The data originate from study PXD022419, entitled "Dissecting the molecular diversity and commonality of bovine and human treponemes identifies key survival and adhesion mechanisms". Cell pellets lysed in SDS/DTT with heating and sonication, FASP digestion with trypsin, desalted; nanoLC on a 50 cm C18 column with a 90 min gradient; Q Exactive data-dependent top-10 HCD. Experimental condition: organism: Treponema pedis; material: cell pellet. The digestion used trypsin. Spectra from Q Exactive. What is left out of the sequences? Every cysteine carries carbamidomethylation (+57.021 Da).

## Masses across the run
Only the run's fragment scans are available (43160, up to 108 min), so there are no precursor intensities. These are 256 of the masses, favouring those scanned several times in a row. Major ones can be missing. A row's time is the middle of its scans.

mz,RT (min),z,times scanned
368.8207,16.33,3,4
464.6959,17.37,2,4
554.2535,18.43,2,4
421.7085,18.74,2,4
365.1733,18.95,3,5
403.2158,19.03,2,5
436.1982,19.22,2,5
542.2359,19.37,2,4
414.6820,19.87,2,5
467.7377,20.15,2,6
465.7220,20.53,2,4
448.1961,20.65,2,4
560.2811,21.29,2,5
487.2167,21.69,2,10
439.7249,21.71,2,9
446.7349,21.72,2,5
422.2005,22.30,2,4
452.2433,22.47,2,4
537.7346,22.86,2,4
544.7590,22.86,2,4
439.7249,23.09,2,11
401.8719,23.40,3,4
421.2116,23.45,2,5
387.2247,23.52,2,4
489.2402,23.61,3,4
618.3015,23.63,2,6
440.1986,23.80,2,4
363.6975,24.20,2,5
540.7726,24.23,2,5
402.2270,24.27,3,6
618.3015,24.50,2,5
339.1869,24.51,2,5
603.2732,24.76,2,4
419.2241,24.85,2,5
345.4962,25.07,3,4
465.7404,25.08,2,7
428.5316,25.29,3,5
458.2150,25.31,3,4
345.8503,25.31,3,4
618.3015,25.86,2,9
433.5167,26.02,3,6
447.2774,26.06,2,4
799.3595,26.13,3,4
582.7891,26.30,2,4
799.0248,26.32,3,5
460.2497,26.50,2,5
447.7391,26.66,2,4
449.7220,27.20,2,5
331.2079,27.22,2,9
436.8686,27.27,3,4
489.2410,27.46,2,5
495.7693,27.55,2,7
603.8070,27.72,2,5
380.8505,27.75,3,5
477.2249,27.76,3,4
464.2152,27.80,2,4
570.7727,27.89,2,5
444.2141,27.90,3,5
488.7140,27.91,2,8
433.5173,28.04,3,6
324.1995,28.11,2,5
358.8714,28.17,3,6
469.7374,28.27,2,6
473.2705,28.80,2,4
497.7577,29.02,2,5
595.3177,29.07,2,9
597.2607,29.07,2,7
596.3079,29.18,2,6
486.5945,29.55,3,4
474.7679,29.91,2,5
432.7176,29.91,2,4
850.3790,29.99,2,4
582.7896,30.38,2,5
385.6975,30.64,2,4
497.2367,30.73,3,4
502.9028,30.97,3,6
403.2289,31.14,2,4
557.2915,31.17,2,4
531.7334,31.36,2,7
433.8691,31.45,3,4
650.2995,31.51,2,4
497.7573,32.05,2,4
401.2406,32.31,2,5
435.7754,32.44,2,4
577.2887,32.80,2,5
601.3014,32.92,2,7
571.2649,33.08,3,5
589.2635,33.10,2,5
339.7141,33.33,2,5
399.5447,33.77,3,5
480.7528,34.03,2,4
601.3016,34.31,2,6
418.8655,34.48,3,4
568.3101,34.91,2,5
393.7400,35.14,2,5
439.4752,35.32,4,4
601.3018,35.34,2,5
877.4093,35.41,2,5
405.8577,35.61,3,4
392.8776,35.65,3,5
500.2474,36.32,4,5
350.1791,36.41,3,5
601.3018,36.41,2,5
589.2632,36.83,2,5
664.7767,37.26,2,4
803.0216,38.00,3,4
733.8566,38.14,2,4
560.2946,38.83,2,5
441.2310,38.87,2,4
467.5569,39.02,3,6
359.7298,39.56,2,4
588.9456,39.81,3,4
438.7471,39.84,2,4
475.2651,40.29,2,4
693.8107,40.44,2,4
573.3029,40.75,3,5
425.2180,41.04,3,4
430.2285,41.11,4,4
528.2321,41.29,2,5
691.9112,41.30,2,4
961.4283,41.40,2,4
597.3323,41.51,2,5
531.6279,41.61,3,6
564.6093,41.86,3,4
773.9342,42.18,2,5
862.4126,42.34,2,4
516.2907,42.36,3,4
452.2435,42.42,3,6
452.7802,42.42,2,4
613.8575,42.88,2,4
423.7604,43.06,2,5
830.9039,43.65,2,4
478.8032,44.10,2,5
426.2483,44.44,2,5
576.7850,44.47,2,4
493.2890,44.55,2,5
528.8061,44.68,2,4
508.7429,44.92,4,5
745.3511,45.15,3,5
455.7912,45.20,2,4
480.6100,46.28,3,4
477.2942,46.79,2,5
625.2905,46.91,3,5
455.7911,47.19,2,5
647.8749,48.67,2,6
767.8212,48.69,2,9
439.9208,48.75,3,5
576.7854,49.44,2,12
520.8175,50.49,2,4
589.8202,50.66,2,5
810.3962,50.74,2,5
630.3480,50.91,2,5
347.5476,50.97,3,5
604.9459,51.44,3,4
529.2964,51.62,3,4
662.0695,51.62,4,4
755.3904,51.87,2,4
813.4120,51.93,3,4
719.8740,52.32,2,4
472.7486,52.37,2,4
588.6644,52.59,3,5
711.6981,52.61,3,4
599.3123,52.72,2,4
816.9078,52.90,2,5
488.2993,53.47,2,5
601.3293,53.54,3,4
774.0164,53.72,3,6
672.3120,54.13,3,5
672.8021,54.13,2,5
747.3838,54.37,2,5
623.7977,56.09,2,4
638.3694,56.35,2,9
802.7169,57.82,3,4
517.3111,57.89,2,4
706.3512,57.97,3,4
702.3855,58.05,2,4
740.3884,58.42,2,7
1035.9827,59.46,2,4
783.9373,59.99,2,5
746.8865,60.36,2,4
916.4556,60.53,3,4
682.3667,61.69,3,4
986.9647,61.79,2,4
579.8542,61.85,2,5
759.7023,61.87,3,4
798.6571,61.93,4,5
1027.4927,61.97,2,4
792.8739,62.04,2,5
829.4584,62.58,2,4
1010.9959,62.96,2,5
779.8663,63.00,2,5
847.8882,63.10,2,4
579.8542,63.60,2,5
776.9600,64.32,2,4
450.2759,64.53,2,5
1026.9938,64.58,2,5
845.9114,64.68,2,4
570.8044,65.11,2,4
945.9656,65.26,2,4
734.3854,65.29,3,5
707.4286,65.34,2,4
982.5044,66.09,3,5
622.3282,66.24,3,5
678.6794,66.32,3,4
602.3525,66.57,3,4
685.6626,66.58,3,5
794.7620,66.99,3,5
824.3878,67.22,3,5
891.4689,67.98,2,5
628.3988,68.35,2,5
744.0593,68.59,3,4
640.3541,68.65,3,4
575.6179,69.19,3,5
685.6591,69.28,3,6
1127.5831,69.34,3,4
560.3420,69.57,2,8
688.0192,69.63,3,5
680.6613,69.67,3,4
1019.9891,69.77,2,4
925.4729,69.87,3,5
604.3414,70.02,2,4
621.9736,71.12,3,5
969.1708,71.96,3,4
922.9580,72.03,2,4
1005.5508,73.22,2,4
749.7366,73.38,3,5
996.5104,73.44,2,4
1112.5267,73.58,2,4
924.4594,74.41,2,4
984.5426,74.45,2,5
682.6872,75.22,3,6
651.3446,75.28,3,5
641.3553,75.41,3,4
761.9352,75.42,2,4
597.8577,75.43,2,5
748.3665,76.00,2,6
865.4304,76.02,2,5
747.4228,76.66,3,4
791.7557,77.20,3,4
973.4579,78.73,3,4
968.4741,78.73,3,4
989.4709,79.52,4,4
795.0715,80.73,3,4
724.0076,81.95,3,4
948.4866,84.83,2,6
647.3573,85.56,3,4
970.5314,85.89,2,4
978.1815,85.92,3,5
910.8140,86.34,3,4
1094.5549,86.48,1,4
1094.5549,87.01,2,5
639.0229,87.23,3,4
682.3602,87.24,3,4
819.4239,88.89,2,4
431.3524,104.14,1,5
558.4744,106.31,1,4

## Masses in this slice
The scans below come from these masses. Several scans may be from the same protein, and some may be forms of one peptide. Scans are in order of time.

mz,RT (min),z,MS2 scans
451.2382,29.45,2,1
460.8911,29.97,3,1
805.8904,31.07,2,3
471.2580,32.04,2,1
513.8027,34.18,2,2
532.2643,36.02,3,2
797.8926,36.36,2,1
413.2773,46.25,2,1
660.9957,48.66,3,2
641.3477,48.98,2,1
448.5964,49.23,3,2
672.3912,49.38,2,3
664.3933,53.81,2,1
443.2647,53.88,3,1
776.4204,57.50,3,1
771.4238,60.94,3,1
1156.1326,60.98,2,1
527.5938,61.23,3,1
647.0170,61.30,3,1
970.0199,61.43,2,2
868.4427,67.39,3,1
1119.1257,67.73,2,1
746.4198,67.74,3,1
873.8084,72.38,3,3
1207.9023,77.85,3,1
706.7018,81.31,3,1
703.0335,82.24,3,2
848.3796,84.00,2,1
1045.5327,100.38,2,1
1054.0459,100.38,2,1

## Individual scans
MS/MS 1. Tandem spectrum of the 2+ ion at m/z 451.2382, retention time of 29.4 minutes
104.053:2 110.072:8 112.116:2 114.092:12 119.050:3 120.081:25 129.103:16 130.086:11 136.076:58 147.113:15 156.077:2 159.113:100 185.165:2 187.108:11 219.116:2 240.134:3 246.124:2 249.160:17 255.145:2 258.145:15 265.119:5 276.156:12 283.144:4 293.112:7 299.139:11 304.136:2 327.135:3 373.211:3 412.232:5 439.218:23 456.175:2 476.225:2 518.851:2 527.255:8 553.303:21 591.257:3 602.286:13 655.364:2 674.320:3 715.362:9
Match: SVLYYEK
Confidence: 0.99
Other candidates: none
Protein: DNA-directed RNA polymerase subunit beta' (rpoC, A0AAE6M8H3, Treponema phagedenis)
Identified fragments: {"147.113": "y1", "276.156": "y2", "439.218": "y3", "602.286": "y4", "715.362": "y5", "187.108": "b2", "129.103": "y1-H2O", "130.086": "y1-NH3", "258.145": "y2-H2O", "159.113": "a2", "265.119": "YE-CO internal", "293.112": "YE internal", "299.139": "YY-CO internal", "327.135": "YY internal", "456.175": "YYE internal", "136.076": "Y immonium"}

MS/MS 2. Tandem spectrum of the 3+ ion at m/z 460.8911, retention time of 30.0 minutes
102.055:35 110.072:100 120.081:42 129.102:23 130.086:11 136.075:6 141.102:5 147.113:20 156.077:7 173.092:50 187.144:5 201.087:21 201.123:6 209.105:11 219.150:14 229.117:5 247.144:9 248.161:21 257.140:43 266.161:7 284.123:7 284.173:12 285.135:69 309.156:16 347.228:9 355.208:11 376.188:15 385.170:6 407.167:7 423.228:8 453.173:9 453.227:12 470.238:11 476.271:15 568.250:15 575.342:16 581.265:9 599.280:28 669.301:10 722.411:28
Match: HFPADTLEDAHK
Confidence: 0.99
Other candidates: none
Protein: Glycine reductase complex protein GrdD (grdD, S5ZS10, Treponema pedis)
Identified fragments: {"147.113": "y1", "284.173": "y2", "355.208": "y3", "470.238": "y4", "599.280": "y5", "285.135": "b2", "453.227": "b4", "568.250": "b5", "669.301": "b6", "129.102": "y1-H2O", "130.086": "y1-NH3", "266.161": "y2-H2O", "581.265": "y5-H2O", "257.140": "a2", "209.105": "AH internal", "284.123": "PAD internal", "385.170": "PADT internal", "453.173": "EDAH internal", "102.055": "E immonium", "110.072": "H immonium", "120.081": "F immonium"}

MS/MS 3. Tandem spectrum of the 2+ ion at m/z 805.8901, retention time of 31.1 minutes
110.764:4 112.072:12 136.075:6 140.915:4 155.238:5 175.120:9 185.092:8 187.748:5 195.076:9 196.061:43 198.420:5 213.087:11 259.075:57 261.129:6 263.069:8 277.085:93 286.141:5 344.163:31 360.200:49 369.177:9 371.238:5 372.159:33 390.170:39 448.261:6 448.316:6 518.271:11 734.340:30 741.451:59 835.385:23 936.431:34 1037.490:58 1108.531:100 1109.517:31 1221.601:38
Match: EM[Oxidation]IIATTTGTTDANR
Confidence: 0.99
Other candidates: none
Protein: Glycine reductase complex protein GrdD (grdD, S5ZS10, Treponema pedis)
Identified fragments: {"175.120": "y1", "360.200": "y3", "734.340": "y7", "835.385": "y8", "936.431": "y9", "1037.490": "y10", "1108.531": "y11", "1221.601": "y12", "277.085": "b2", "390.170": "b3", "213.087": "b2-CH4SO", "259.075": "b2-H2O", "372.159": "b3-H2O", "261.129": "M[Oxidation]I internal"}

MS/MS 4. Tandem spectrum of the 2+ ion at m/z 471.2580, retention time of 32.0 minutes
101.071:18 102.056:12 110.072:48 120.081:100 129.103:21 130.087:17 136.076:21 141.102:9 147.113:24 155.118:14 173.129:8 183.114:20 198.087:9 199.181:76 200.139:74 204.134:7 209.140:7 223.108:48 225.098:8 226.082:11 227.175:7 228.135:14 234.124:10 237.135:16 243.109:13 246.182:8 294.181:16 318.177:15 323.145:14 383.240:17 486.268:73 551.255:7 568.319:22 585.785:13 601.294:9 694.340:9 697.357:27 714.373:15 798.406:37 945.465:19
Match: NLLDPANGK
Confidence: 0.99
Other candidates: none
Protein: DNA-directed RNA polymerase subunit beta' (rpoC, A0AAE6M8H3, Treponema phagedenis)
Identified fragments: {"147.113": "y1", "204.134": "y2", "318.177": "y3", "486.268": "y5", "601.294": "y6", "714.373": "y7", "228.135": "b2", "129.103": "y1-H2O", "130.087": "y1-NH3", "697.357": "y7-NH3", "200.139": "a2", "243.109": "ANG internal"}

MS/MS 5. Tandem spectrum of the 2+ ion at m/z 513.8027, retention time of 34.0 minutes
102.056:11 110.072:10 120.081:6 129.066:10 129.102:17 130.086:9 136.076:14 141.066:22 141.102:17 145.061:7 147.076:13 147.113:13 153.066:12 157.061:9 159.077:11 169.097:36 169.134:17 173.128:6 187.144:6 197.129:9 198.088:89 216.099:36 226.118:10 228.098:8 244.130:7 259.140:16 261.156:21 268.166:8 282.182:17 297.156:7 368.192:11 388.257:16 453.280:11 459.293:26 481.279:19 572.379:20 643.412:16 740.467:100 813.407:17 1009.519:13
Match: ASGAPAIAGALK
Confidence: 0.99
Other candidates: none
Protein: Glycine reductase complex protein GrdD (grdD, S5ZS10, Treponema pedis)
Identified fragments: {"147.113": "y1", "388.257": "y4", "459.293": "y5", "572.379": "y6", "643.412": "y7", "740.467": "y8", "159.077": "b2", "216.099": "b3", "129.102": "y1-H2O", "130.086": "y1-NH3", "141.066": "b2-H2O", "198.088": "b3-H2O", "129.066": "GA internal", "141.102": "AP-CO internal", "145.061": "SG internal", "169.097": "AP internal", "226.118": "GAP internal", "282.182": "PAI internal", "297.156": "GAPA internal", "481.279": "PAIAGA internal"}

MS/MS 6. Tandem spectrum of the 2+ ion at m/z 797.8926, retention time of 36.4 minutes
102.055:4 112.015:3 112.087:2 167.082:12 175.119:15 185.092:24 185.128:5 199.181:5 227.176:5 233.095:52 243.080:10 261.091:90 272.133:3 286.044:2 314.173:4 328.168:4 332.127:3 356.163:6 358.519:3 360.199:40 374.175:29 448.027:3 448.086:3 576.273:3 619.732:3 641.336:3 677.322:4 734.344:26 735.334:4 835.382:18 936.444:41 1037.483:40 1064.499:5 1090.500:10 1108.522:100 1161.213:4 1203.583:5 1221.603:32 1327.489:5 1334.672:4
Against scan 3, this peptide measures about 15.99 Da lighter. The peaks in common include that scan's y1, y3, y7, y9, y10, y11 and y12. Moved by the same mass: that scan's b2 to 261.091, b3 to 374.175.
Match: EMIIATTTGTTDANR
Confidence: 0.99
Other candidates: none
Protein: Glycine reductase complex protein GrdD (grdD, S5ZS10, Treponema pedis)
Identified fragments: {"175.119": "y1", "360.199": "y3", "576.273": "y5", "677.322": "y6", "734.344": "y7", "936.444": "y9", "1037.483": "y10", "1108.522": "y11", "1221.603": "y12", "261.091": "b2", "374.175": "b3", "272.133": "y2-NH3", "243.080": "b2-H2O", "356.163": "b3-H2O", "641.336": "b6-H2O", "102.055": "a1", "233.095": "a2", "185.128": "IA internal", "199.181": "II-CO internal", "227.176": "II internal", "112.087": "R-NH3 immonium"}

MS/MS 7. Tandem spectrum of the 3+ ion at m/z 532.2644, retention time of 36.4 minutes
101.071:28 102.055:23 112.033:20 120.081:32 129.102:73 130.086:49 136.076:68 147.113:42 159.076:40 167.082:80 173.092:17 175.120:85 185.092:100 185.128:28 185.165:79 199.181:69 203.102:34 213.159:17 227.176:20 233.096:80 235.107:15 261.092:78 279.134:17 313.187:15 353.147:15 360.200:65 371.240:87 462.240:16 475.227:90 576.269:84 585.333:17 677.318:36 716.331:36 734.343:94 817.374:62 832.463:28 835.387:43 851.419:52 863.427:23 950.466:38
Same neutral mass as scan 6, at another charge and at about the same time. Recurring here: that scan's b2, y1, y3, y5, y6 and y7.
Match: EMIIATTTGTTDANR
Confidence: 0.99
Other candidates: none
Protein: Glycine reductase complex protein GrdD (grdD, S5ZS10, Treponema pedis)
Identified fragments: {"175.120": "y1", "360.200": "y3", "475.227": "y4", "576.269": "y5", "677.318": "y6", "734.343": "y7", "835.387": "y8", "261.092": "b2", "716.331": "y7-H2O", "817.374": "y8-H2O", "102.055": "a1", "233.096": "a2", "159.076": "TG internal", "173.092": "AT internal", "185.092": "TT-H2O internal", "185.128": "IA internal", "199.181": "II-CO internal", "203.102": "TT internal", "227.176": "II internal"}

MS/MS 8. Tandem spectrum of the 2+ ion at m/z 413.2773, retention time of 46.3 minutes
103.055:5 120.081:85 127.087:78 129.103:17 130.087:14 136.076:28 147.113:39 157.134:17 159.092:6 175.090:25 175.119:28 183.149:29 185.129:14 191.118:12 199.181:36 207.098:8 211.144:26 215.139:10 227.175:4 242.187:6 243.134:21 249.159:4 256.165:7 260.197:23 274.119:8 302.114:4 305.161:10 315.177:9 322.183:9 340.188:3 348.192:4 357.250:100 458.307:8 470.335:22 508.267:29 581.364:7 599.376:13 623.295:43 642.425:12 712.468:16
Match: ILELPLK
Confidence: 0.50
Other candidates: IIELPIK (0.50)
Protein: a variant or close relative of DNA-directed RNA polymerase subunit beta' (rpoC, A0AAE6M8H3, Treponema phagedenis)
Identified fragments, taking the likeliest candidate: {"147.113": "y1", "260.197": "y2", "357.250": "y3", "470.335": "y4", "599.376": "y5", "712.468": "y6", "227.175": "b2", "129.103": "y1-H2O", "130.087": "y1-NH3", "242.187": "y2-H2O", "581.364": "y5-H2O", "199.181": "a2", "340.188": "ELP internal"}

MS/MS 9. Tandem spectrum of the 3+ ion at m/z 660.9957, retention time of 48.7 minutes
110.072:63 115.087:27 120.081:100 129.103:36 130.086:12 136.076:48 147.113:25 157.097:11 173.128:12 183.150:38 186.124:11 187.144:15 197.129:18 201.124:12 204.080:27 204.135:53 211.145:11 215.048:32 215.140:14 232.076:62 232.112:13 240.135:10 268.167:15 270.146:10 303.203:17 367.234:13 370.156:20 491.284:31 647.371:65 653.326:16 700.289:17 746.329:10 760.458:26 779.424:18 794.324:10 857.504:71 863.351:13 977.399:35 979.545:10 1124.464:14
Match: ACVTMHYNFPLGVSTVGK
Confidence: 0.99
Other candidates: none
Protein: Glycine reductase complex protein GrdD (grdD, S5ZS10, Treponema pedis)
Identified fragments: {"147.113": "y1", "204.135": "y2", "303.203": "y3", "491.284": "y5", "647.371": "y7", "760.458": "y8", "857.504": "y9", "232.076": "b2", "700.289": "b6", "863.351": "b7", "977.399": "b8", "1124.464": "b9", "129.103": "y1-H2O", "130.086": "y1-NH3", "186.124": "y2-H2O", "204.080": "a2", "157.097": "GV internal", "173.128": "VT-CO internal", "183.150": "PL-CO internal", "201.124": "VT internal", "211.145": "PL internal", "268.167": "PLG internal", "367.234": "PLGV internal", "370.156": "TMH internal", "110.072": "H immonium", "120.081": "F immonium", "136.076": "Y immonium"}

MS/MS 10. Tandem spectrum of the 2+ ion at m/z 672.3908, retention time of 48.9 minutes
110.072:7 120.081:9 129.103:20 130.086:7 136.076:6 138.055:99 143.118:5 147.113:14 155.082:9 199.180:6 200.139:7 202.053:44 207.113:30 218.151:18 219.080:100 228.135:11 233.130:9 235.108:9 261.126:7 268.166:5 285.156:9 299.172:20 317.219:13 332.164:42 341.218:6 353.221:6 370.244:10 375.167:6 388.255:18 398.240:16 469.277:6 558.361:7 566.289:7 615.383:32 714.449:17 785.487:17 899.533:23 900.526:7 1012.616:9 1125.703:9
Match: AM[Oxidation]LLNAVGGIAVAK
Confidence: 0.99
Other candidates: none
Protein: Glycine reductase complex protein GrdD (grdD, S5ZS10, Treponema pedis)
Identified fragments: {"147.113": "y1", "218.151": "y2", "317.219": "y3", "388.255": "y4", "558.361": "y6", "615.383": "y7", "714.449": "y8", "785.487": "y9", "899.533": "y10", "1012.616": "y11", "1125.703": "y12", "219.080": "b2", "332.164": "b3", "129.103": "y1-H2O", "130.086": "y1-NH3", "200.139": "y2-H2O", "370.244": "y4-H2O", "155.082": "b2-CH4SO", "268.166": "b3-CH4SO", "228.135": "LN internal", "233.130": "M[Oxidation]L-CO internal", "261.126": "M[Oxidation]L internal", "285.156": "NAV internal", "299.172": "LNA internal", "341.218": "LLN internal", "398.240": "LNAV internal"}

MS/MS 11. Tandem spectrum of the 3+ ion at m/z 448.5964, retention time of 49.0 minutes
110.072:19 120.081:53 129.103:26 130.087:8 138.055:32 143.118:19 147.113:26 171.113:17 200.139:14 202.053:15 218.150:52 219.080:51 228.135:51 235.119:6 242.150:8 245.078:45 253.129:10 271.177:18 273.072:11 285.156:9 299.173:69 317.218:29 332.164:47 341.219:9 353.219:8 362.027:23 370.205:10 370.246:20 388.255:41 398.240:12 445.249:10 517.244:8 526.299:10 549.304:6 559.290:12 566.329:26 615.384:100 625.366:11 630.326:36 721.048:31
The same neutral mass as scan 10, in a different charge state and at about the same time. The peaks in common include scan 10's b2, b3, y1, y2, y3, y4 and y7.
Match: AM[Oxidation]LLNAVGGIAVAK
Confidence: 0.99
Other candidates: none
Protein: Glycine reductase complex protein GrdD (grdD, S5ZS10, Treponema pedis)
Identified fragments: {"147.113": "y1", "218.150": "y2", "317.218": "y3", "388.255": "y4", "615.384": "y7", "219.080": "b2", "332.164": "b3", "445.249": "b4", "559.290": "b5", "630.326": "b6", "129.103": "y1-H2O", "130.087": "y1-NH3", "200.139": "y2-H2O", "370.246": "y4-H2O", "566.329": "b6-CH4SO", "143.118": "AV-CO internal", "171.113": "AV internal", "228.135": "LN internal", "242.150": "GIA internal", "285.156": "NAV internal", "299.173": "LNA internal", "341.219": "LLN internal", "398.240": "LNAV internal"}

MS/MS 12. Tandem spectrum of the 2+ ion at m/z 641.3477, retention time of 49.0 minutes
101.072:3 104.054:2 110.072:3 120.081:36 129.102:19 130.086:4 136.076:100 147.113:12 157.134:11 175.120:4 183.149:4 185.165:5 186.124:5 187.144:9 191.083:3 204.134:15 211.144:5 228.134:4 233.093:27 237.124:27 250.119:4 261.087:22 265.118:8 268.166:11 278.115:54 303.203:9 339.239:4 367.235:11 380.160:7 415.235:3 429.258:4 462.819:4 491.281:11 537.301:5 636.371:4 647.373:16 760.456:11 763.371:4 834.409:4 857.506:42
Against scan 9, the neutral mass is about 699.28 Da lighter. Recurring here: scan 9's y1, y2, y3, y5, y7, y8 and y9. Shifted by that mass: that scan's b8 to 278.115 (b2 here).
Match: YNFPLGVSTVGK
Confidence: 0.99
Other candidates: none
Protein: Glycine reductase complex protein GrdD (grdD, S5ZS10, Treponema pedis)
Identified fragments: {"147.113": "y1", "204.134": "y2", "303.203": "y3", "491.281": "y5", "647.373": "y7", "760.456": "y8", "857.506": "y9", "429.258": "y9++", "278.115": "b2", "129.102": "y1-H2O", "130.086": "y1-NH3", "186.124": "y2-H2O", "261.087": "b2-NH3", "250.119": "a2", "183.149": "PL-CO internal", "211.144": "PL internal", "268.166": "PLG internal", "367.235": "PLGV internal", "415.235": "FPLG internal", "120.081": "F immonium", "136.076": "Y immonium"}

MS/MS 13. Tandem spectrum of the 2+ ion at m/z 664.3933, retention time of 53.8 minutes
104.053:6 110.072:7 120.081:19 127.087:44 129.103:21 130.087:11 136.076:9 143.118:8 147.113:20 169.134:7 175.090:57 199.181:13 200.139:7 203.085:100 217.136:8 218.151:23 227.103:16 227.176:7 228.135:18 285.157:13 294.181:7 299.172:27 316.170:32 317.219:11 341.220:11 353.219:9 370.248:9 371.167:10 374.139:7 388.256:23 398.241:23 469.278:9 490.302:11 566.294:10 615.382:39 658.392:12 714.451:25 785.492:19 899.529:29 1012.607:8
Against scan 10, the neutral mass is about 16.00 Da lighter. Recurring here: scan 10's y2, y3, y4, y7, y8, y9, y10 and y11. Moved by the same mass: scan 10's b2 to 203.085, b3 to 316.170.
Match: AMLLNAVGGIAVAK
Confidence: 0.99
Other candidates: none
Protein: Glycine reductase complex protein GrdD (grdD, S5ZS10, Treponema pedis)
Identified fragments: {"147.113": "y1", "218.151": "y2", "317.219": "y3", "388.256": "y4", "615.382": "y7", "714.451": "y8", "785.492": "y9", "899.529": "y10", "1012.607": "y11", "203.085": "b2", "316.170": "b3", "129.103": "y1-H2O", "130.087": "y1-NH3", "200.139": "y2-H2O", "370.248": "y4-H2O", "175.090": "a2", "199.181": "LL-CO internal", "227.176": "LL internal", "228.135": "LN internal", "285.157": "NAV internal", "299.172": "LNA internal", "341.220": "LLN internal", "398.241": "LNAV internal", "104.053": "M immonium"}

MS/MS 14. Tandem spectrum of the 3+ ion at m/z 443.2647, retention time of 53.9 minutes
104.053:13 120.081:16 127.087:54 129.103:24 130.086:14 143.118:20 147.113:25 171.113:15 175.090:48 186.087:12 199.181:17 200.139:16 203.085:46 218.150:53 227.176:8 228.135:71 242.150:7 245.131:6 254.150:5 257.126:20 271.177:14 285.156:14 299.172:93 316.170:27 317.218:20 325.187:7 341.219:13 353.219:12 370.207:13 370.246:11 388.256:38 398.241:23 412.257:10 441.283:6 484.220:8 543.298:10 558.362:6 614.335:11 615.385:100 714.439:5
Same neutral mass as scan 13, at another charge and at about the same time. Recurring here: that scan's b2, b3, y1, y2, y3, y4 and y7.
Match: AMLLNAVGGIAVAK
Confidence: 0.99
Other candidates: none
Protein: Glycine reductase complex protein GrdD (grdD, S5ZS10, Treponema pedis)
Identified fragments: {"147.113": "y1", "218.150": "y2", "317.218": "y3", "388.256": "y4", "558.362": "y6", "615.385": "y7", "203.085": "b2", "316.170": "b3", "543.298": "b5", "614.335": "b6", "129.103": "y1-H2O", "130.086": "y1-NH3", "200.139": "y2-H2O", "370.246": "y4-H2O", "175.090": "a2", "143.118": "AV-CO internal", "171.113": "AV internal", "186.087": "NA internal", "199.181": "LL-CO internal", "227.176": "LL internal", "228.135": "LN internal", "242.150": "GIA internal", "245.131": "ML internal", "285.156": "NAV internal", "299.172": "LNA internal", "341.219": "LLN internal", "398.241": "LNAV internal", "412.257": "LLNA internal", "104.053": "M immonium"}

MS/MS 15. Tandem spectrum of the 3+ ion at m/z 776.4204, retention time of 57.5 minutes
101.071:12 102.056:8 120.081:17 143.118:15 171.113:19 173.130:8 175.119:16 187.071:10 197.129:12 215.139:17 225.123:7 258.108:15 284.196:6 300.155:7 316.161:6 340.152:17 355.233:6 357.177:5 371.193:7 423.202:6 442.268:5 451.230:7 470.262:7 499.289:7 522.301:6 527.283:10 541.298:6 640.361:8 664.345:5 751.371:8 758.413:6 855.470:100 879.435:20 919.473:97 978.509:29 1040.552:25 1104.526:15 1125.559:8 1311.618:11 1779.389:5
Match: IGEAVGIIAAQSIGQPGTQLTM[Oxidation]R
Confidence: 0.99
Other candidates: none
Protein: DNA-directed RNA polymerase subunit beta' (rpoC, A0AAE6M8H3, Treponema phagedenis)
Identified fragments: {"175.119": "y1", "423.202": "y3", "664.345": "y5", "919.473": "y8", "171.113": "b2", "300.155": "b3", "371.193": "b4", "470.262": "b5", "527.283": "b6", "640.361": "b7", "758.413": "y7-CH4SO", "855.470": "y8-CH4SO", "451.230": "y8-H2O++", "1040.552": "y10-CH4SO", "143.118": "a2", "442.268": "a5", "499.289": "a6", "258.108": "GEA internal", "284.196": "GII internal", "355.233": "GIIA internal", "357.177": "GEAV internal", "101.071": "Q immonium", "102.056": "E immonium"}

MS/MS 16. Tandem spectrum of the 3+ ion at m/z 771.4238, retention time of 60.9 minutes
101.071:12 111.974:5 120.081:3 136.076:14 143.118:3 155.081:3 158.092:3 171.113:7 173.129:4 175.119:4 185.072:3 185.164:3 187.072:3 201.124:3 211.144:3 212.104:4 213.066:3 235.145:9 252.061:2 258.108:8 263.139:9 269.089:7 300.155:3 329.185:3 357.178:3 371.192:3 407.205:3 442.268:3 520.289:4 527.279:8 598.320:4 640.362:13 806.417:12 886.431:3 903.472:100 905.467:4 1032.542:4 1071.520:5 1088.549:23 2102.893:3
Match: IGEAVGIIAAQSIGQPGTQLTMR with an M+1 precursor
Confidence: 0.99
Other candidates: none
Protein: DNA-directed RNA polymerase subunit beta' (rpoC, A0AAE6M8H3, Treponema phagedenis)
Identified fragments: {"175.119": "y1", "407.205": "y3", "520.289": "y4", "806.417": "y7", "903.472": "y8", "1088.549": "y10", "171.113": "b2", "300.155": "b3", "371.192": "b4", "527.279": "b6", "640.362": "b7", "158.092": "y1-NH3", "886.431": "y8-NH3", "1071.520": "y10-NH3", "143.118": "a2", "155.081": "PG internal", "173.129": "SI-CO internal", "187.072": "GE internal", "201.124": "SI internal", "258.108": "GEA internal", "357.178": "GEAV internal", "598.320": "PGTQLT internal", "101.071": "Q immonium"}

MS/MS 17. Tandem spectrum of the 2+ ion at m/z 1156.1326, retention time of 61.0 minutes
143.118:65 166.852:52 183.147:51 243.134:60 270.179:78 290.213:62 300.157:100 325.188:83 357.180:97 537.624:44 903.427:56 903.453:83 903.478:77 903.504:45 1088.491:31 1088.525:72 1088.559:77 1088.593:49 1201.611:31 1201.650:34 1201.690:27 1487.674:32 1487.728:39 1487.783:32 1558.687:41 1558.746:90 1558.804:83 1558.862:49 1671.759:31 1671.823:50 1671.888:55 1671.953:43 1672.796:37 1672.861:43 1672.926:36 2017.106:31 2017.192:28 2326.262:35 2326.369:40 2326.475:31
Match: IGEAVGIIAAQSIGQPGTQLTMR
Confidence: 0.90
Other candidates: none
Protein: DNA-directed RNA polymerase subunit beta' (rpoC, A0AAE6M8H3, Treponema phagedenis)
Identified fragments: {"903.478": "y8", "1088.559": "y10", "1201.650": "y11", "1487.783": "y14", "1558.804": "y15", "1671.888": "y16", "300.157": "b3", "143.118": "a2", "357.180": "GEAV internal"}

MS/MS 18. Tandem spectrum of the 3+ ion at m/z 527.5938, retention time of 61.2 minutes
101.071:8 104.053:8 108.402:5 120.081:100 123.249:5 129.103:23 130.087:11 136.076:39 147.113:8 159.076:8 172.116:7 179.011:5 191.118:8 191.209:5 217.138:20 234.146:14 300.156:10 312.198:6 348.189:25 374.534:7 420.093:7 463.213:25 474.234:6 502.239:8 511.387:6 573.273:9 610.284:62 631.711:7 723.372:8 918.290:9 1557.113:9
Match: MLQEAVDALFDNSK
Confidence: 0.99
Other candidates: none
Protein: DNA-directed RNA polymerase subunit beta' (rpoC, A0AAE6M8H3, Treponema phagedenis)
Identified fragments: {"147.113": "y1", "234.146": "y2", "348.189": "y3", "463.213": "y4", "610.284": "y5", "723.372": "y6", "502.239": "b4", "573.273": "b5", "129.103": "y1-H2O", "130.087": "y1-NH3", "217.138": "a2", "300.156": "EAV internal", "101.071": "Q immonium", "104.053": "M immonium", "120.081": "F immonium"}

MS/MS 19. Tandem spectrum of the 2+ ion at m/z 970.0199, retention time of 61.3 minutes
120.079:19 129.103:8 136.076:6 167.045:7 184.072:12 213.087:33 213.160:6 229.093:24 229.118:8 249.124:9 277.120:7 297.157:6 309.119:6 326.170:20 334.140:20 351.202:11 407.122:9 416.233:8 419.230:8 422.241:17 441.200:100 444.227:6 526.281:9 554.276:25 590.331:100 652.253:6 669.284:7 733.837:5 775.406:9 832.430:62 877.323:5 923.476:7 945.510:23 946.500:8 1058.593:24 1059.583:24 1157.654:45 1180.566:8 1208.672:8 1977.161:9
Match: NNPDLDIVLIGGQPAAGFK
Confidence: 0.99
Other candidates: none
Protein: Glycine reductase complex protein GrdD (grdD, S5ZS10, Treponema pedis)
Identified fragments: {"351.202": "y3", "422.241": "y4", "590.331": "y6", "775.406": "y8", "832.430": "y9", "945.510": "y10", "1058.593": "y11", "1157.654": "y12", "229.093": "b2", "669.284": "b6", "129.103": "y1-H2O", "309.119": "b3-NH3", "652.253": "b6-NH3", "213.087": "PD internal", "213.160": "IV internal", "229.118": "DL internal", "297.157": "QPA internal", "326.170": "PDL internal", "441.200": "PDLD internal", "444.227": "PAAGF internal", "120.079": "F immonium"}

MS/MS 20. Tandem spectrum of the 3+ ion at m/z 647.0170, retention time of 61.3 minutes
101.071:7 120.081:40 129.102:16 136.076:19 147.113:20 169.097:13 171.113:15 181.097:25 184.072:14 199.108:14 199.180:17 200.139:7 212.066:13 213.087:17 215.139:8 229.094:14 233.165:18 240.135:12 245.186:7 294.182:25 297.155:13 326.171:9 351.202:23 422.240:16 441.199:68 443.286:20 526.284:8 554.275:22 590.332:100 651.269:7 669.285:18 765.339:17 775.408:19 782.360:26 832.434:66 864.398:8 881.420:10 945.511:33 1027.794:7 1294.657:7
The same neutral mass as scan 19, at another charge and at about the same time. The peaks in common include scan 19's b2, b6, y3, y4, y6, y8, y9 and y10.
Match: NNPDLDIVLIGGQPAAGFK
Confidence: 0.99
Other candidates: none
Protein: Glycine reductase complex protein GrdD (grdD, S5ZS10, Treponema pedis)
Identified fragments: {"147.113": "y1", "294.182": "y2", "351.202": "y3", "422.240": "y4", "590.332": "y6", "775.408": "y8", "832.434": "y9", "945.511": "y10", "229.094": "b2", "669.285": "b6", "782.360": "b7", "881.420": "b8", "129.102": "y1-H2O", "212.066": "b2-NH3", "651.269": "b6-H2O", "765.339": "b7-NH3", "864.398": "b8-NH3", "169.097": "PA internal", "171.113": "IG internal", "213.087": "PD internal", "240.135": "PAA internal", "297.155": "QPA internal", "326.171": "PDL internal", "441.199": "PDLD internal", "101.071": "Q immonium", "120.081": "F immonium"}

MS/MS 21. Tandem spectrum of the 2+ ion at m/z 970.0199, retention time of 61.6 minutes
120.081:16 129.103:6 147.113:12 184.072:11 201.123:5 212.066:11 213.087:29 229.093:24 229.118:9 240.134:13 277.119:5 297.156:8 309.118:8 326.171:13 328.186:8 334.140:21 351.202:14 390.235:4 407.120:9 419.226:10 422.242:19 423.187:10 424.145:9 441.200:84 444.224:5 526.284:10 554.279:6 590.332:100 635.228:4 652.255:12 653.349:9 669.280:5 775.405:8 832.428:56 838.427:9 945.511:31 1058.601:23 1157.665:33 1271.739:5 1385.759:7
Same precursor as scan 19 and at about the same time. Shared peaks include scan 19's y3, y4, y6, y8, y9, y10, y11 and y12.
Match: NNPDLDIVLIGGQPAAGFK
Confidence: 0.99
Other candidates: none
Protein: Glycine reductase complex protein GrdD (grdD, S5ZS10, Treponema pedis)
Identified fragments: {"147.113": "y1", "351.202": "y3", "422.242": "y4", "590.332": "y6", "775.405": "y8", "832.428": "y9", "945.511": "y10", "1058.601": "y11", "1157.665": "y12", "1385.759": "y14", "229.093": "b2", "669.280": "b6", "129.103": "y1-H2O", "212.066": "b2-NH3", "309.118": "b3-NH3", "424.145": "b4-NH3", "652.255": "b6-NH3", "201.123": "DL-CO internal", "213.087": "PD internal", "229.118": "DL internal", "240.134": "PAA internal", "297.156": "QPA internal", "326.171": "PDL internal", "328.186": "DIV internal", "441.200": "PDLD internal", "444.224": "PAAGF internal", "554.279": "PDLDI internal", "653.349": "PDLDIV internal", "120.081": "F immonium"}

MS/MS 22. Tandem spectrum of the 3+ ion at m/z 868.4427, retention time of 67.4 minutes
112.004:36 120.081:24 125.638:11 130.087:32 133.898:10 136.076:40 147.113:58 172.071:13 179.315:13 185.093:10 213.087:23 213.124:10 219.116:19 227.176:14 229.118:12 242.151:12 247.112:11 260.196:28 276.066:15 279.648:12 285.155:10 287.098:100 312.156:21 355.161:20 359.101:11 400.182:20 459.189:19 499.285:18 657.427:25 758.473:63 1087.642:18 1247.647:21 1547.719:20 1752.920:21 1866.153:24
Match: GNDLLQGTPDVM[Oxidation]VCDTLTGNLLIK
Confidence: 0.90
Other candidates: none
Protein: Glycine reductase complex protein GrdD (grdD, S5ZS10, Treponema pedis)
Identified fragments: {"147.113": "y1", "260.196": "y2", "657.427": "y6", "758.473": "y7", "1087.642": "y10", "172.071": "b2", "287.098": "b3", "400.182": "b4", "130.087": "y1-NH3", "185.093": "PD-CO internal", "213.087": "PD internal", "219.116": "VM[Oxidation]-CO internal", "227.176": "LL internal", "229.118": "DL internal", "242.151": "LQ internal", "247.112": "VM[Oxidation] internal", "276.066": "CD internal", "285.155": "GNL internal", "312.156": "PDV internal", "459.189": "PDVM[Oxidation] internal"}

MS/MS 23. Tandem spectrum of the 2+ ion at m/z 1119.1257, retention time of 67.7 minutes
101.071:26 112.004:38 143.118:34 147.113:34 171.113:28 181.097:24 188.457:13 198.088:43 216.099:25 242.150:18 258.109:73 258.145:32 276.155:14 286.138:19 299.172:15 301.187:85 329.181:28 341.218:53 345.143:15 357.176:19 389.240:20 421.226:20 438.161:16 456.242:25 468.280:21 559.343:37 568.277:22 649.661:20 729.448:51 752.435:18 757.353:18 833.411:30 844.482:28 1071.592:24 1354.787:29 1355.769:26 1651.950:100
Match: ASGIQEPTVGLLNIDGIAVIEK
Confidence: 0.99
Other candidates: none
Protein: Glycine reductase complex protein GrdD (grdD, S5ZS10, Treponema pedis)
Identified fragments: {"147.113": "y1", "276.155": "y2", "389.240": "y3", "559.343": "y5", "729.448": "y7", "844.482": "y8", "1071.592": "y10", "1354.787": "y13", "1651.950": "y16", "216.099": "b3", "329.181": "b4", "258.145": "y2-H2O", "198.088": "b3-H2O", "568.277": "b6-H2O", "301.187": "a4", "143.118": "GI-CO internal", "171.113": "GI internal", "242.150": "IQ internal", "258.109": "QE internal", "286.138": "IDG internal", "299.172": "GIQ internal", "341.218": "LLN internal", "357.176": "DGIA internal", "456.242": "LNID internal", "468.280": "PTVGL internal", "101.071": "Q immonium"}

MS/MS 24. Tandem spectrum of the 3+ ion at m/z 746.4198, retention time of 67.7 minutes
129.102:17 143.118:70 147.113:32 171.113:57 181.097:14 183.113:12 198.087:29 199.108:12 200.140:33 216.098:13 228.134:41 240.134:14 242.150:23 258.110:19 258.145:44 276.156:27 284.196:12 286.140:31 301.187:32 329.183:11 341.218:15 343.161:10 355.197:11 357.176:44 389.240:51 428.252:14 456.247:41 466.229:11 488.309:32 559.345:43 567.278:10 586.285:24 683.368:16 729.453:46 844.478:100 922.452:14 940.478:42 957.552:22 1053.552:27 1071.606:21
The same neutral mass as scan 23, at another charge and at about the same time. Recurring here: scan 23's b4, y1, y2, y3, y5, y7, y8 and y10.
Match: ASGIQEPTVGLLNIDGIAVIEK
Confidence: 0.99
Other candidates: none
Protein: Glycine reductase complex protein GrdD (grdD, S5ZS10, Treponema pedis)
Identified fragments: {"147.113": "y1", "276.156": "y2", "389.240": "y3", "488.309": "y4", "559.345": "y5", "729.453": "y7", "844.478": "y8", "1071.606": "y10", "216.098": "b3", "329.183": "b4", "586.285": "b6", "940.478": "b10", "1053.552": "b11", "129.102": "y1-H2O", "258.145": "y2-H2O", "198.087": "b3-H2O", "301.187": "a4", "143.118": "GI-CO internal", "171.113": "GI internal", "181.097": "PT-H2O internal", "199.108": "PT internal", "200.140": "LN-CO internal", "228.134": "LN internal", "242.150": "IQ internal", "258.110": "QE internal", "284.196": "GLL internal", "286.140": "IDG internal", "341.218": "LLN internal", "343.161": "NID internal", "355.197": "PTVG internal", "357.176": "DGIA internal", "456.247": "LNID internal"}

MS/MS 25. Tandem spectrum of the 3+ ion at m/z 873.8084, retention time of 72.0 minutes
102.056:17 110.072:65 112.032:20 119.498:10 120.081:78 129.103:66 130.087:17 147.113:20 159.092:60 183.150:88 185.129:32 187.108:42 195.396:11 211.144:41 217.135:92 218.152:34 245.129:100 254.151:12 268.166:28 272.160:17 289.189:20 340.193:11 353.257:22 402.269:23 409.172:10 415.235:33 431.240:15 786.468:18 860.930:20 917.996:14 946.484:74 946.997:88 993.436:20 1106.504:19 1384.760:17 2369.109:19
Match: FPIGLTVPGSEHGEGELILAAELAAK
Confidence: 0.90
Other candidates: none
Protein: Glycine reductase complex protein GrdD (grdD, S5ZS10, Treponema pedis)
Identified fragments: {"147.113": "y1", "218.152": "y2", "289.189": "y3", "402.269": "y4", "786.468": "y8", "1384.760": "y14", "946.484": "y19++", "245.129": "b2", "415.235": "b4", "860.930": "b17++", "129.103": "y1-H2O", "130.087": "y1-NH3", "272.160": "y3-NH3", "217.135": "a2", "183.150": "PI-CO internal", "185.129": "LA internal", "211.144": "PI internal", "254.151": "VPG internal", "268.166": "PIG internal", "102.056": "E immonium", "110.072": "H immonium", "120.081": "F immonium"}

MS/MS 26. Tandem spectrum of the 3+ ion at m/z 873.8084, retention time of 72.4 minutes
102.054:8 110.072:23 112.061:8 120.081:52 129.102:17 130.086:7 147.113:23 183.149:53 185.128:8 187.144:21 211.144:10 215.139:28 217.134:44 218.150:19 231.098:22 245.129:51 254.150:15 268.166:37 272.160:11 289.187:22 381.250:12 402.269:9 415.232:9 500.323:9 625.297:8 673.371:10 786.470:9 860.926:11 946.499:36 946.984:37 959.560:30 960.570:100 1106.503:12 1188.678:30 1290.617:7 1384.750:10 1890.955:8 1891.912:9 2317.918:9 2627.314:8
The same precursor as scan 25 and at about the same time. The peaks in common include that scan's b17++, y1, y2, y3, y4, y8, y14 and y19++.
Match: FPIGLTVPGSEHGEGELILAAELAAK
Confidence: 0.90
Other candidates: none
Protein: Glycine reductase complex protein GrdD (grdD, S5ZS10, Treponema pedis)
Identified fragments: {"147.113": "y1", "218.150": "y2", "289.187": "y3", "402.269": "y4", "786.470": "y8", "1384.750": "y14", "946.499": "y19++", "245.129": "b2", "415.232": "b4", "860.926": "b17++", "129.102": "y1-H2O", "130.086": "y1-NH3", "272.160": "y3-NH3", "217.134": "a2", "254.150": "VPG internal", "268.166": "PIG internal", "381.250": "PIGL internal", "102.054": "E immonium", "110.072": "H immonium", "120.081": "F immonium"}

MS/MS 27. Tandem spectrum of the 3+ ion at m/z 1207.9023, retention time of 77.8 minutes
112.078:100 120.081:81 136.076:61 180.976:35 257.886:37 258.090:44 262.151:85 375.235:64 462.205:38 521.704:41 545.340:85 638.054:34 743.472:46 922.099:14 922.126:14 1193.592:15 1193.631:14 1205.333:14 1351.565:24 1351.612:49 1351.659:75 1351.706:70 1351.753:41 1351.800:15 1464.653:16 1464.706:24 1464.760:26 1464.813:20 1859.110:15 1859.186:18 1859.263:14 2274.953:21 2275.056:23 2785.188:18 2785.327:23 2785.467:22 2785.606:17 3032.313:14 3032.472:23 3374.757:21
Match: LFSSFVTGGSYEGSGFGYGPCIGTGYDDVVGIISR
Confidence: 0.60
Other candidates: none
Protein: Glycine reductase complex protein GrdD (grdD, S5ZS10, Treponema pedis), if the peptide is right
Identified fragments: {"262.151": "y2", "375.235": "y3", "545.340": "y5", "743.472": "y7", "1193.631": "y11", "1351.706": "y13", "1464.760": "y14", "120.081": "F immonium", "136.076": "Y immonium"}

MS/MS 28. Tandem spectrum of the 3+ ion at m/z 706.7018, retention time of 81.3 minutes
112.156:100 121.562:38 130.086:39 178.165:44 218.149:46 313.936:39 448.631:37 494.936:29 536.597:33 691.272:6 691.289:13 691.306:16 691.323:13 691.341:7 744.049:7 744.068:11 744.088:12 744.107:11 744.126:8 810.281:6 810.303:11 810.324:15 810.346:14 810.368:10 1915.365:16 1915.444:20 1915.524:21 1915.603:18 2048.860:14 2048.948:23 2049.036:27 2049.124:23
Match: no confident match

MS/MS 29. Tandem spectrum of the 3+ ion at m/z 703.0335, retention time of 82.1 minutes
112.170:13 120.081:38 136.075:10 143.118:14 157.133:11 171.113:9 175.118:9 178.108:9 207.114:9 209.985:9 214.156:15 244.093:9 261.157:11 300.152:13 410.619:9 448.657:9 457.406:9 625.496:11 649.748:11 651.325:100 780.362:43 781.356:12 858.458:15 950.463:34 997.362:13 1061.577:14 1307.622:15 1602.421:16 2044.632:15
Match: QIADLFLGLADGLEGGSFAGR
Confidence: 0.90
Other candidates: none
Protein: Glycine reductase complex protein GrdD (grdD, S5ZS10, Treponema pedis)
Identified fragments: {"175.118": "y1", "651.325": "y7", "780.362": "y8", "950.463": "y10", "858.458": "b8", "214.156": "a2", "143.118": "LG-CO internal", "171.113": "LG internal", "244.093": "ADG internal", "261.157": "LF internal", "300.152": "IAD internal", "120.081": "F immonium"}

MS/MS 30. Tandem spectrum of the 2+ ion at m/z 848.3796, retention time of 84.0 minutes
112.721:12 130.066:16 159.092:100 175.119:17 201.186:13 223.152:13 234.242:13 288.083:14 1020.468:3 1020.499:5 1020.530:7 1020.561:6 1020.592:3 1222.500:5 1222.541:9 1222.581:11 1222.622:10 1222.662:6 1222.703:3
Match: DDGWSDVIDFIEER
Confidence: 0.80
Other candidates: none
Protein: DUF4375 domain-containing protein (TPE_1318, S5ZZQ4, Treponema pedis), if the peptide is right
Identified fragments: {"175.119": "y1", "1020.530": "y8", "1222.581": "y10", "288.083": "b3", "159.092": "W immonium"}

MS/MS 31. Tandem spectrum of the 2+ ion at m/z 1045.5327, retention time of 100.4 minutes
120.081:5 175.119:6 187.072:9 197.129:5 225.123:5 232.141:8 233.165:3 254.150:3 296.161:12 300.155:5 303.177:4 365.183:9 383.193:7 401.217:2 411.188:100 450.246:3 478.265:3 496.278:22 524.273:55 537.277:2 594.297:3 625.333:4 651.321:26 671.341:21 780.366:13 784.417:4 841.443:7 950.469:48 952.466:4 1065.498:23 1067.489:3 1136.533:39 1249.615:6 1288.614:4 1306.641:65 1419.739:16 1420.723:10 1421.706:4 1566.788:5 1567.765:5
Relative to scan 29, this peptide measures about 17.03 Da lighter. Shared peaks include scan 29's y1, y7, y8 and y10. Moved by the same mass: that scan's b8 to 841.443.
Match: [Gln->pyro-Glu]-QIADLFLGLADGLEGGSFAGR
Confidence: 0.99
Other candidates: none
Protein: Glycine reductase complex protein GrdD (grdD, S5ZS10, Treponema pedis)
Identified fragments: {"175.119": "y1", "232.141": "y2", "303.177": "y3", "450.246": "y4", "537.277": "y5", "594.297": "y6", "651.321": "y7", "780.366": "y8", "950.469": "y10", "1065.498": "y11", "1136.533": "y12", "1249.615": "y13", "1306.641": "y14", "1566.788": "y16", "225.123": "b2", "296.161": "b3", "411.188": "b4", "524.273": "b5", "671.341": "b6", "784.417": "b7", "841.443": "b8", "197.129": "a2", "383.193": "a4", "496.278": "a5", "187.072": "AD internal", "300.155": "IAD internal", "120.081": "F immonium"}

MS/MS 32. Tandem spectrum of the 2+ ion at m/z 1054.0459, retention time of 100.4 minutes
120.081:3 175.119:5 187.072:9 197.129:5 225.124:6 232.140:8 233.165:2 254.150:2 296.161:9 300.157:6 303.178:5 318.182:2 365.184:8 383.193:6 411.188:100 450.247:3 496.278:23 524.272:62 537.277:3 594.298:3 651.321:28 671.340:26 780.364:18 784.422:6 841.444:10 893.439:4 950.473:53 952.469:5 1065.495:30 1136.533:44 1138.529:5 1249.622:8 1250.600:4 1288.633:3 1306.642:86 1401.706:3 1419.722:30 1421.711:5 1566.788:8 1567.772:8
Same neutral mass as scan 29, in a different charge state, but 18 min later. Recurring here: scan 29's y1, y7, y8 and y10.
Match: QIADLFLGLADGLEGGSFAGR
Confidence: 0.99
Other candidates: none
Protein: Glycine reductase complex protein GrdD (grdD, S5ZS10, Treponema pedis)
Identified fragments: {"175.119": "y1", "232.140": "y2", "303.178": "y3", "450.247": "y4", "537.277": "y5", "594.298": "y6", "651.321": "y7", "780.364": "y8", "893.439": "y9", "950.473": "y10", "1065.495": "y11", "1136.533": "y12", "1249.622": "y13", "1306.642": "y14", "1419.722": "y15", "1566.788": "y16", "1288.633": "y14-H2O", "1401.706": "y15-H2O", "225.124": "b2-NH3", "296.161": "b3-NH3", "411.188": "b4-NH3", "524.272": "b5-NH3", "671.340": "b6-NH3", "784.422": "b7-NH3", "841.444": "b8-NH3", "187.072": "AD internal", "300.157": "IAD internal", "318.182": "FLG internal", "120.081": "F immonium"}

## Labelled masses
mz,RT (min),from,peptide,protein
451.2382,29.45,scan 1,SVLYYEK,rpoC
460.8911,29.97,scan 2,HFPADTLEDAHK,grdD
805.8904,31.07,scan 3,EM[Oxidation]IIATTTGTTDANR,grdD
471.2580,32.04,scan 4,NLLDPANGK,rpoC
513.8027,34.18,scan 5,ASGAPAIAGALK,grdD
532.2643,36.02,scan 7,EMIIATTTGTTDANR,grdD
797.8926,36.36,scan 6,EMIIATTTGTTDANR,grdD
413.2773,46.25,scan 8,ILELPLK (I or L uncertain),a variant or close relative of rpoC
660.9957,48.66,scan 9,ACVTMHYNFPLGVSTVGK,grdD
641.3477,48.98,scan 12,YNFPLGVSTVGK,grdD
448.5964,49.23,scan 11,AM[Oxidation]LLNAVGGIAVAK,grdD
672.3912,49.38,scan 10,AM[Oxidation]LLNAVGGIAVAK,grdD
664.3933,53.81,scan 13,AMLLNAVGGIAVAK,grdD
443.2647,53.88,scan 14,AMLLNAVGGIAVAK,grdD
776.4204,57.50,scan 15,IGEAVGIIAAQSIGQPGTQLTM[Oxidation]R,rpoC
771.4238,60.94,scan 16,IGEAVGIIAAQSIGQPGTQLTMR with an M+1 precursor,rpoC
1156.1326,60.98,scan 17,IGEAVGIIAAQSIGQPGTQLTMR,rpoC
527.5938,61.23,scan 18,MLQEAVDALFDNSK,rpoC
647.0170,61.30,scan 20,NNPDLDIVLIGGQPAAGFK,grdD
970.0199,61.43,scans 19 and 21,NNPDLDIVLIGGQPAAGFK,grdD
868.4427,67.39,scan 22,GNDLLQGTPDVM[Oxidation]VCDTLTGNLLIK,grdD
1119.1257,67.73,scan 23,ASGIQEPTVGLLNIDGIAVIEK,grdD
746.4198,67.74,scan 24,ASGIQEPTVGLLNIDGIAVIEK,grdD
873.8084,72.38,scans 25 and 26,FPIGLTVPGSEHGEGELILAAELAAK,grdD
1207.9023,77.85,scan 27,LFSSFVTGGSYEGSGFGYGPCIGTGYDDVVGIISR (uncertain),"grdD, if the peptide is right"
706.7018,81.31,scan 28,unlabelled,-
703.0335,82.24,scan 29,QIADLFLGLADGLEGGSFAGR,grdD
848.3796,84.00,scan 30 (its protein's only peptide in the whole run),DDGWSDVIDFIEER (uncertain),"DUF4375 domain-containing protein (S5ZZQ4), if the peptide is right (rests on one peptide)"
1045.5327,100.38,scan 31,[Gln->pyro-Glu]-QIADLFLGLADGLEGGSFAGR,grdD
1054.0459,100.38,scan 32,QIADLFLGLADGLEGGSFAGR,grdD

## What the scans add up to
- Scans 1, 4, 8, 15, 16, 17 and 18: 5 peptides of DNA-directed RNA polymerase subunit beta' (rpoC, A0AAE6M8H3, Treponema phagedenis) or of its close relatives.
- Scans 2, 3, 5, 6, 7, 9, 10, 11, 12, 13, 14, 19, 20, 21, 22, 23, 24, 25, 26, 29, 31 and 32: 11 peptides of Glycine reductase complex protein GrdD (grdD, S5ZS10, Treponema pedis). These scans cover residues 6-83, 96-113, 122-136, 139-174, 202-225 and 261-272 of its 384 residues. Scan 27 may belong here too.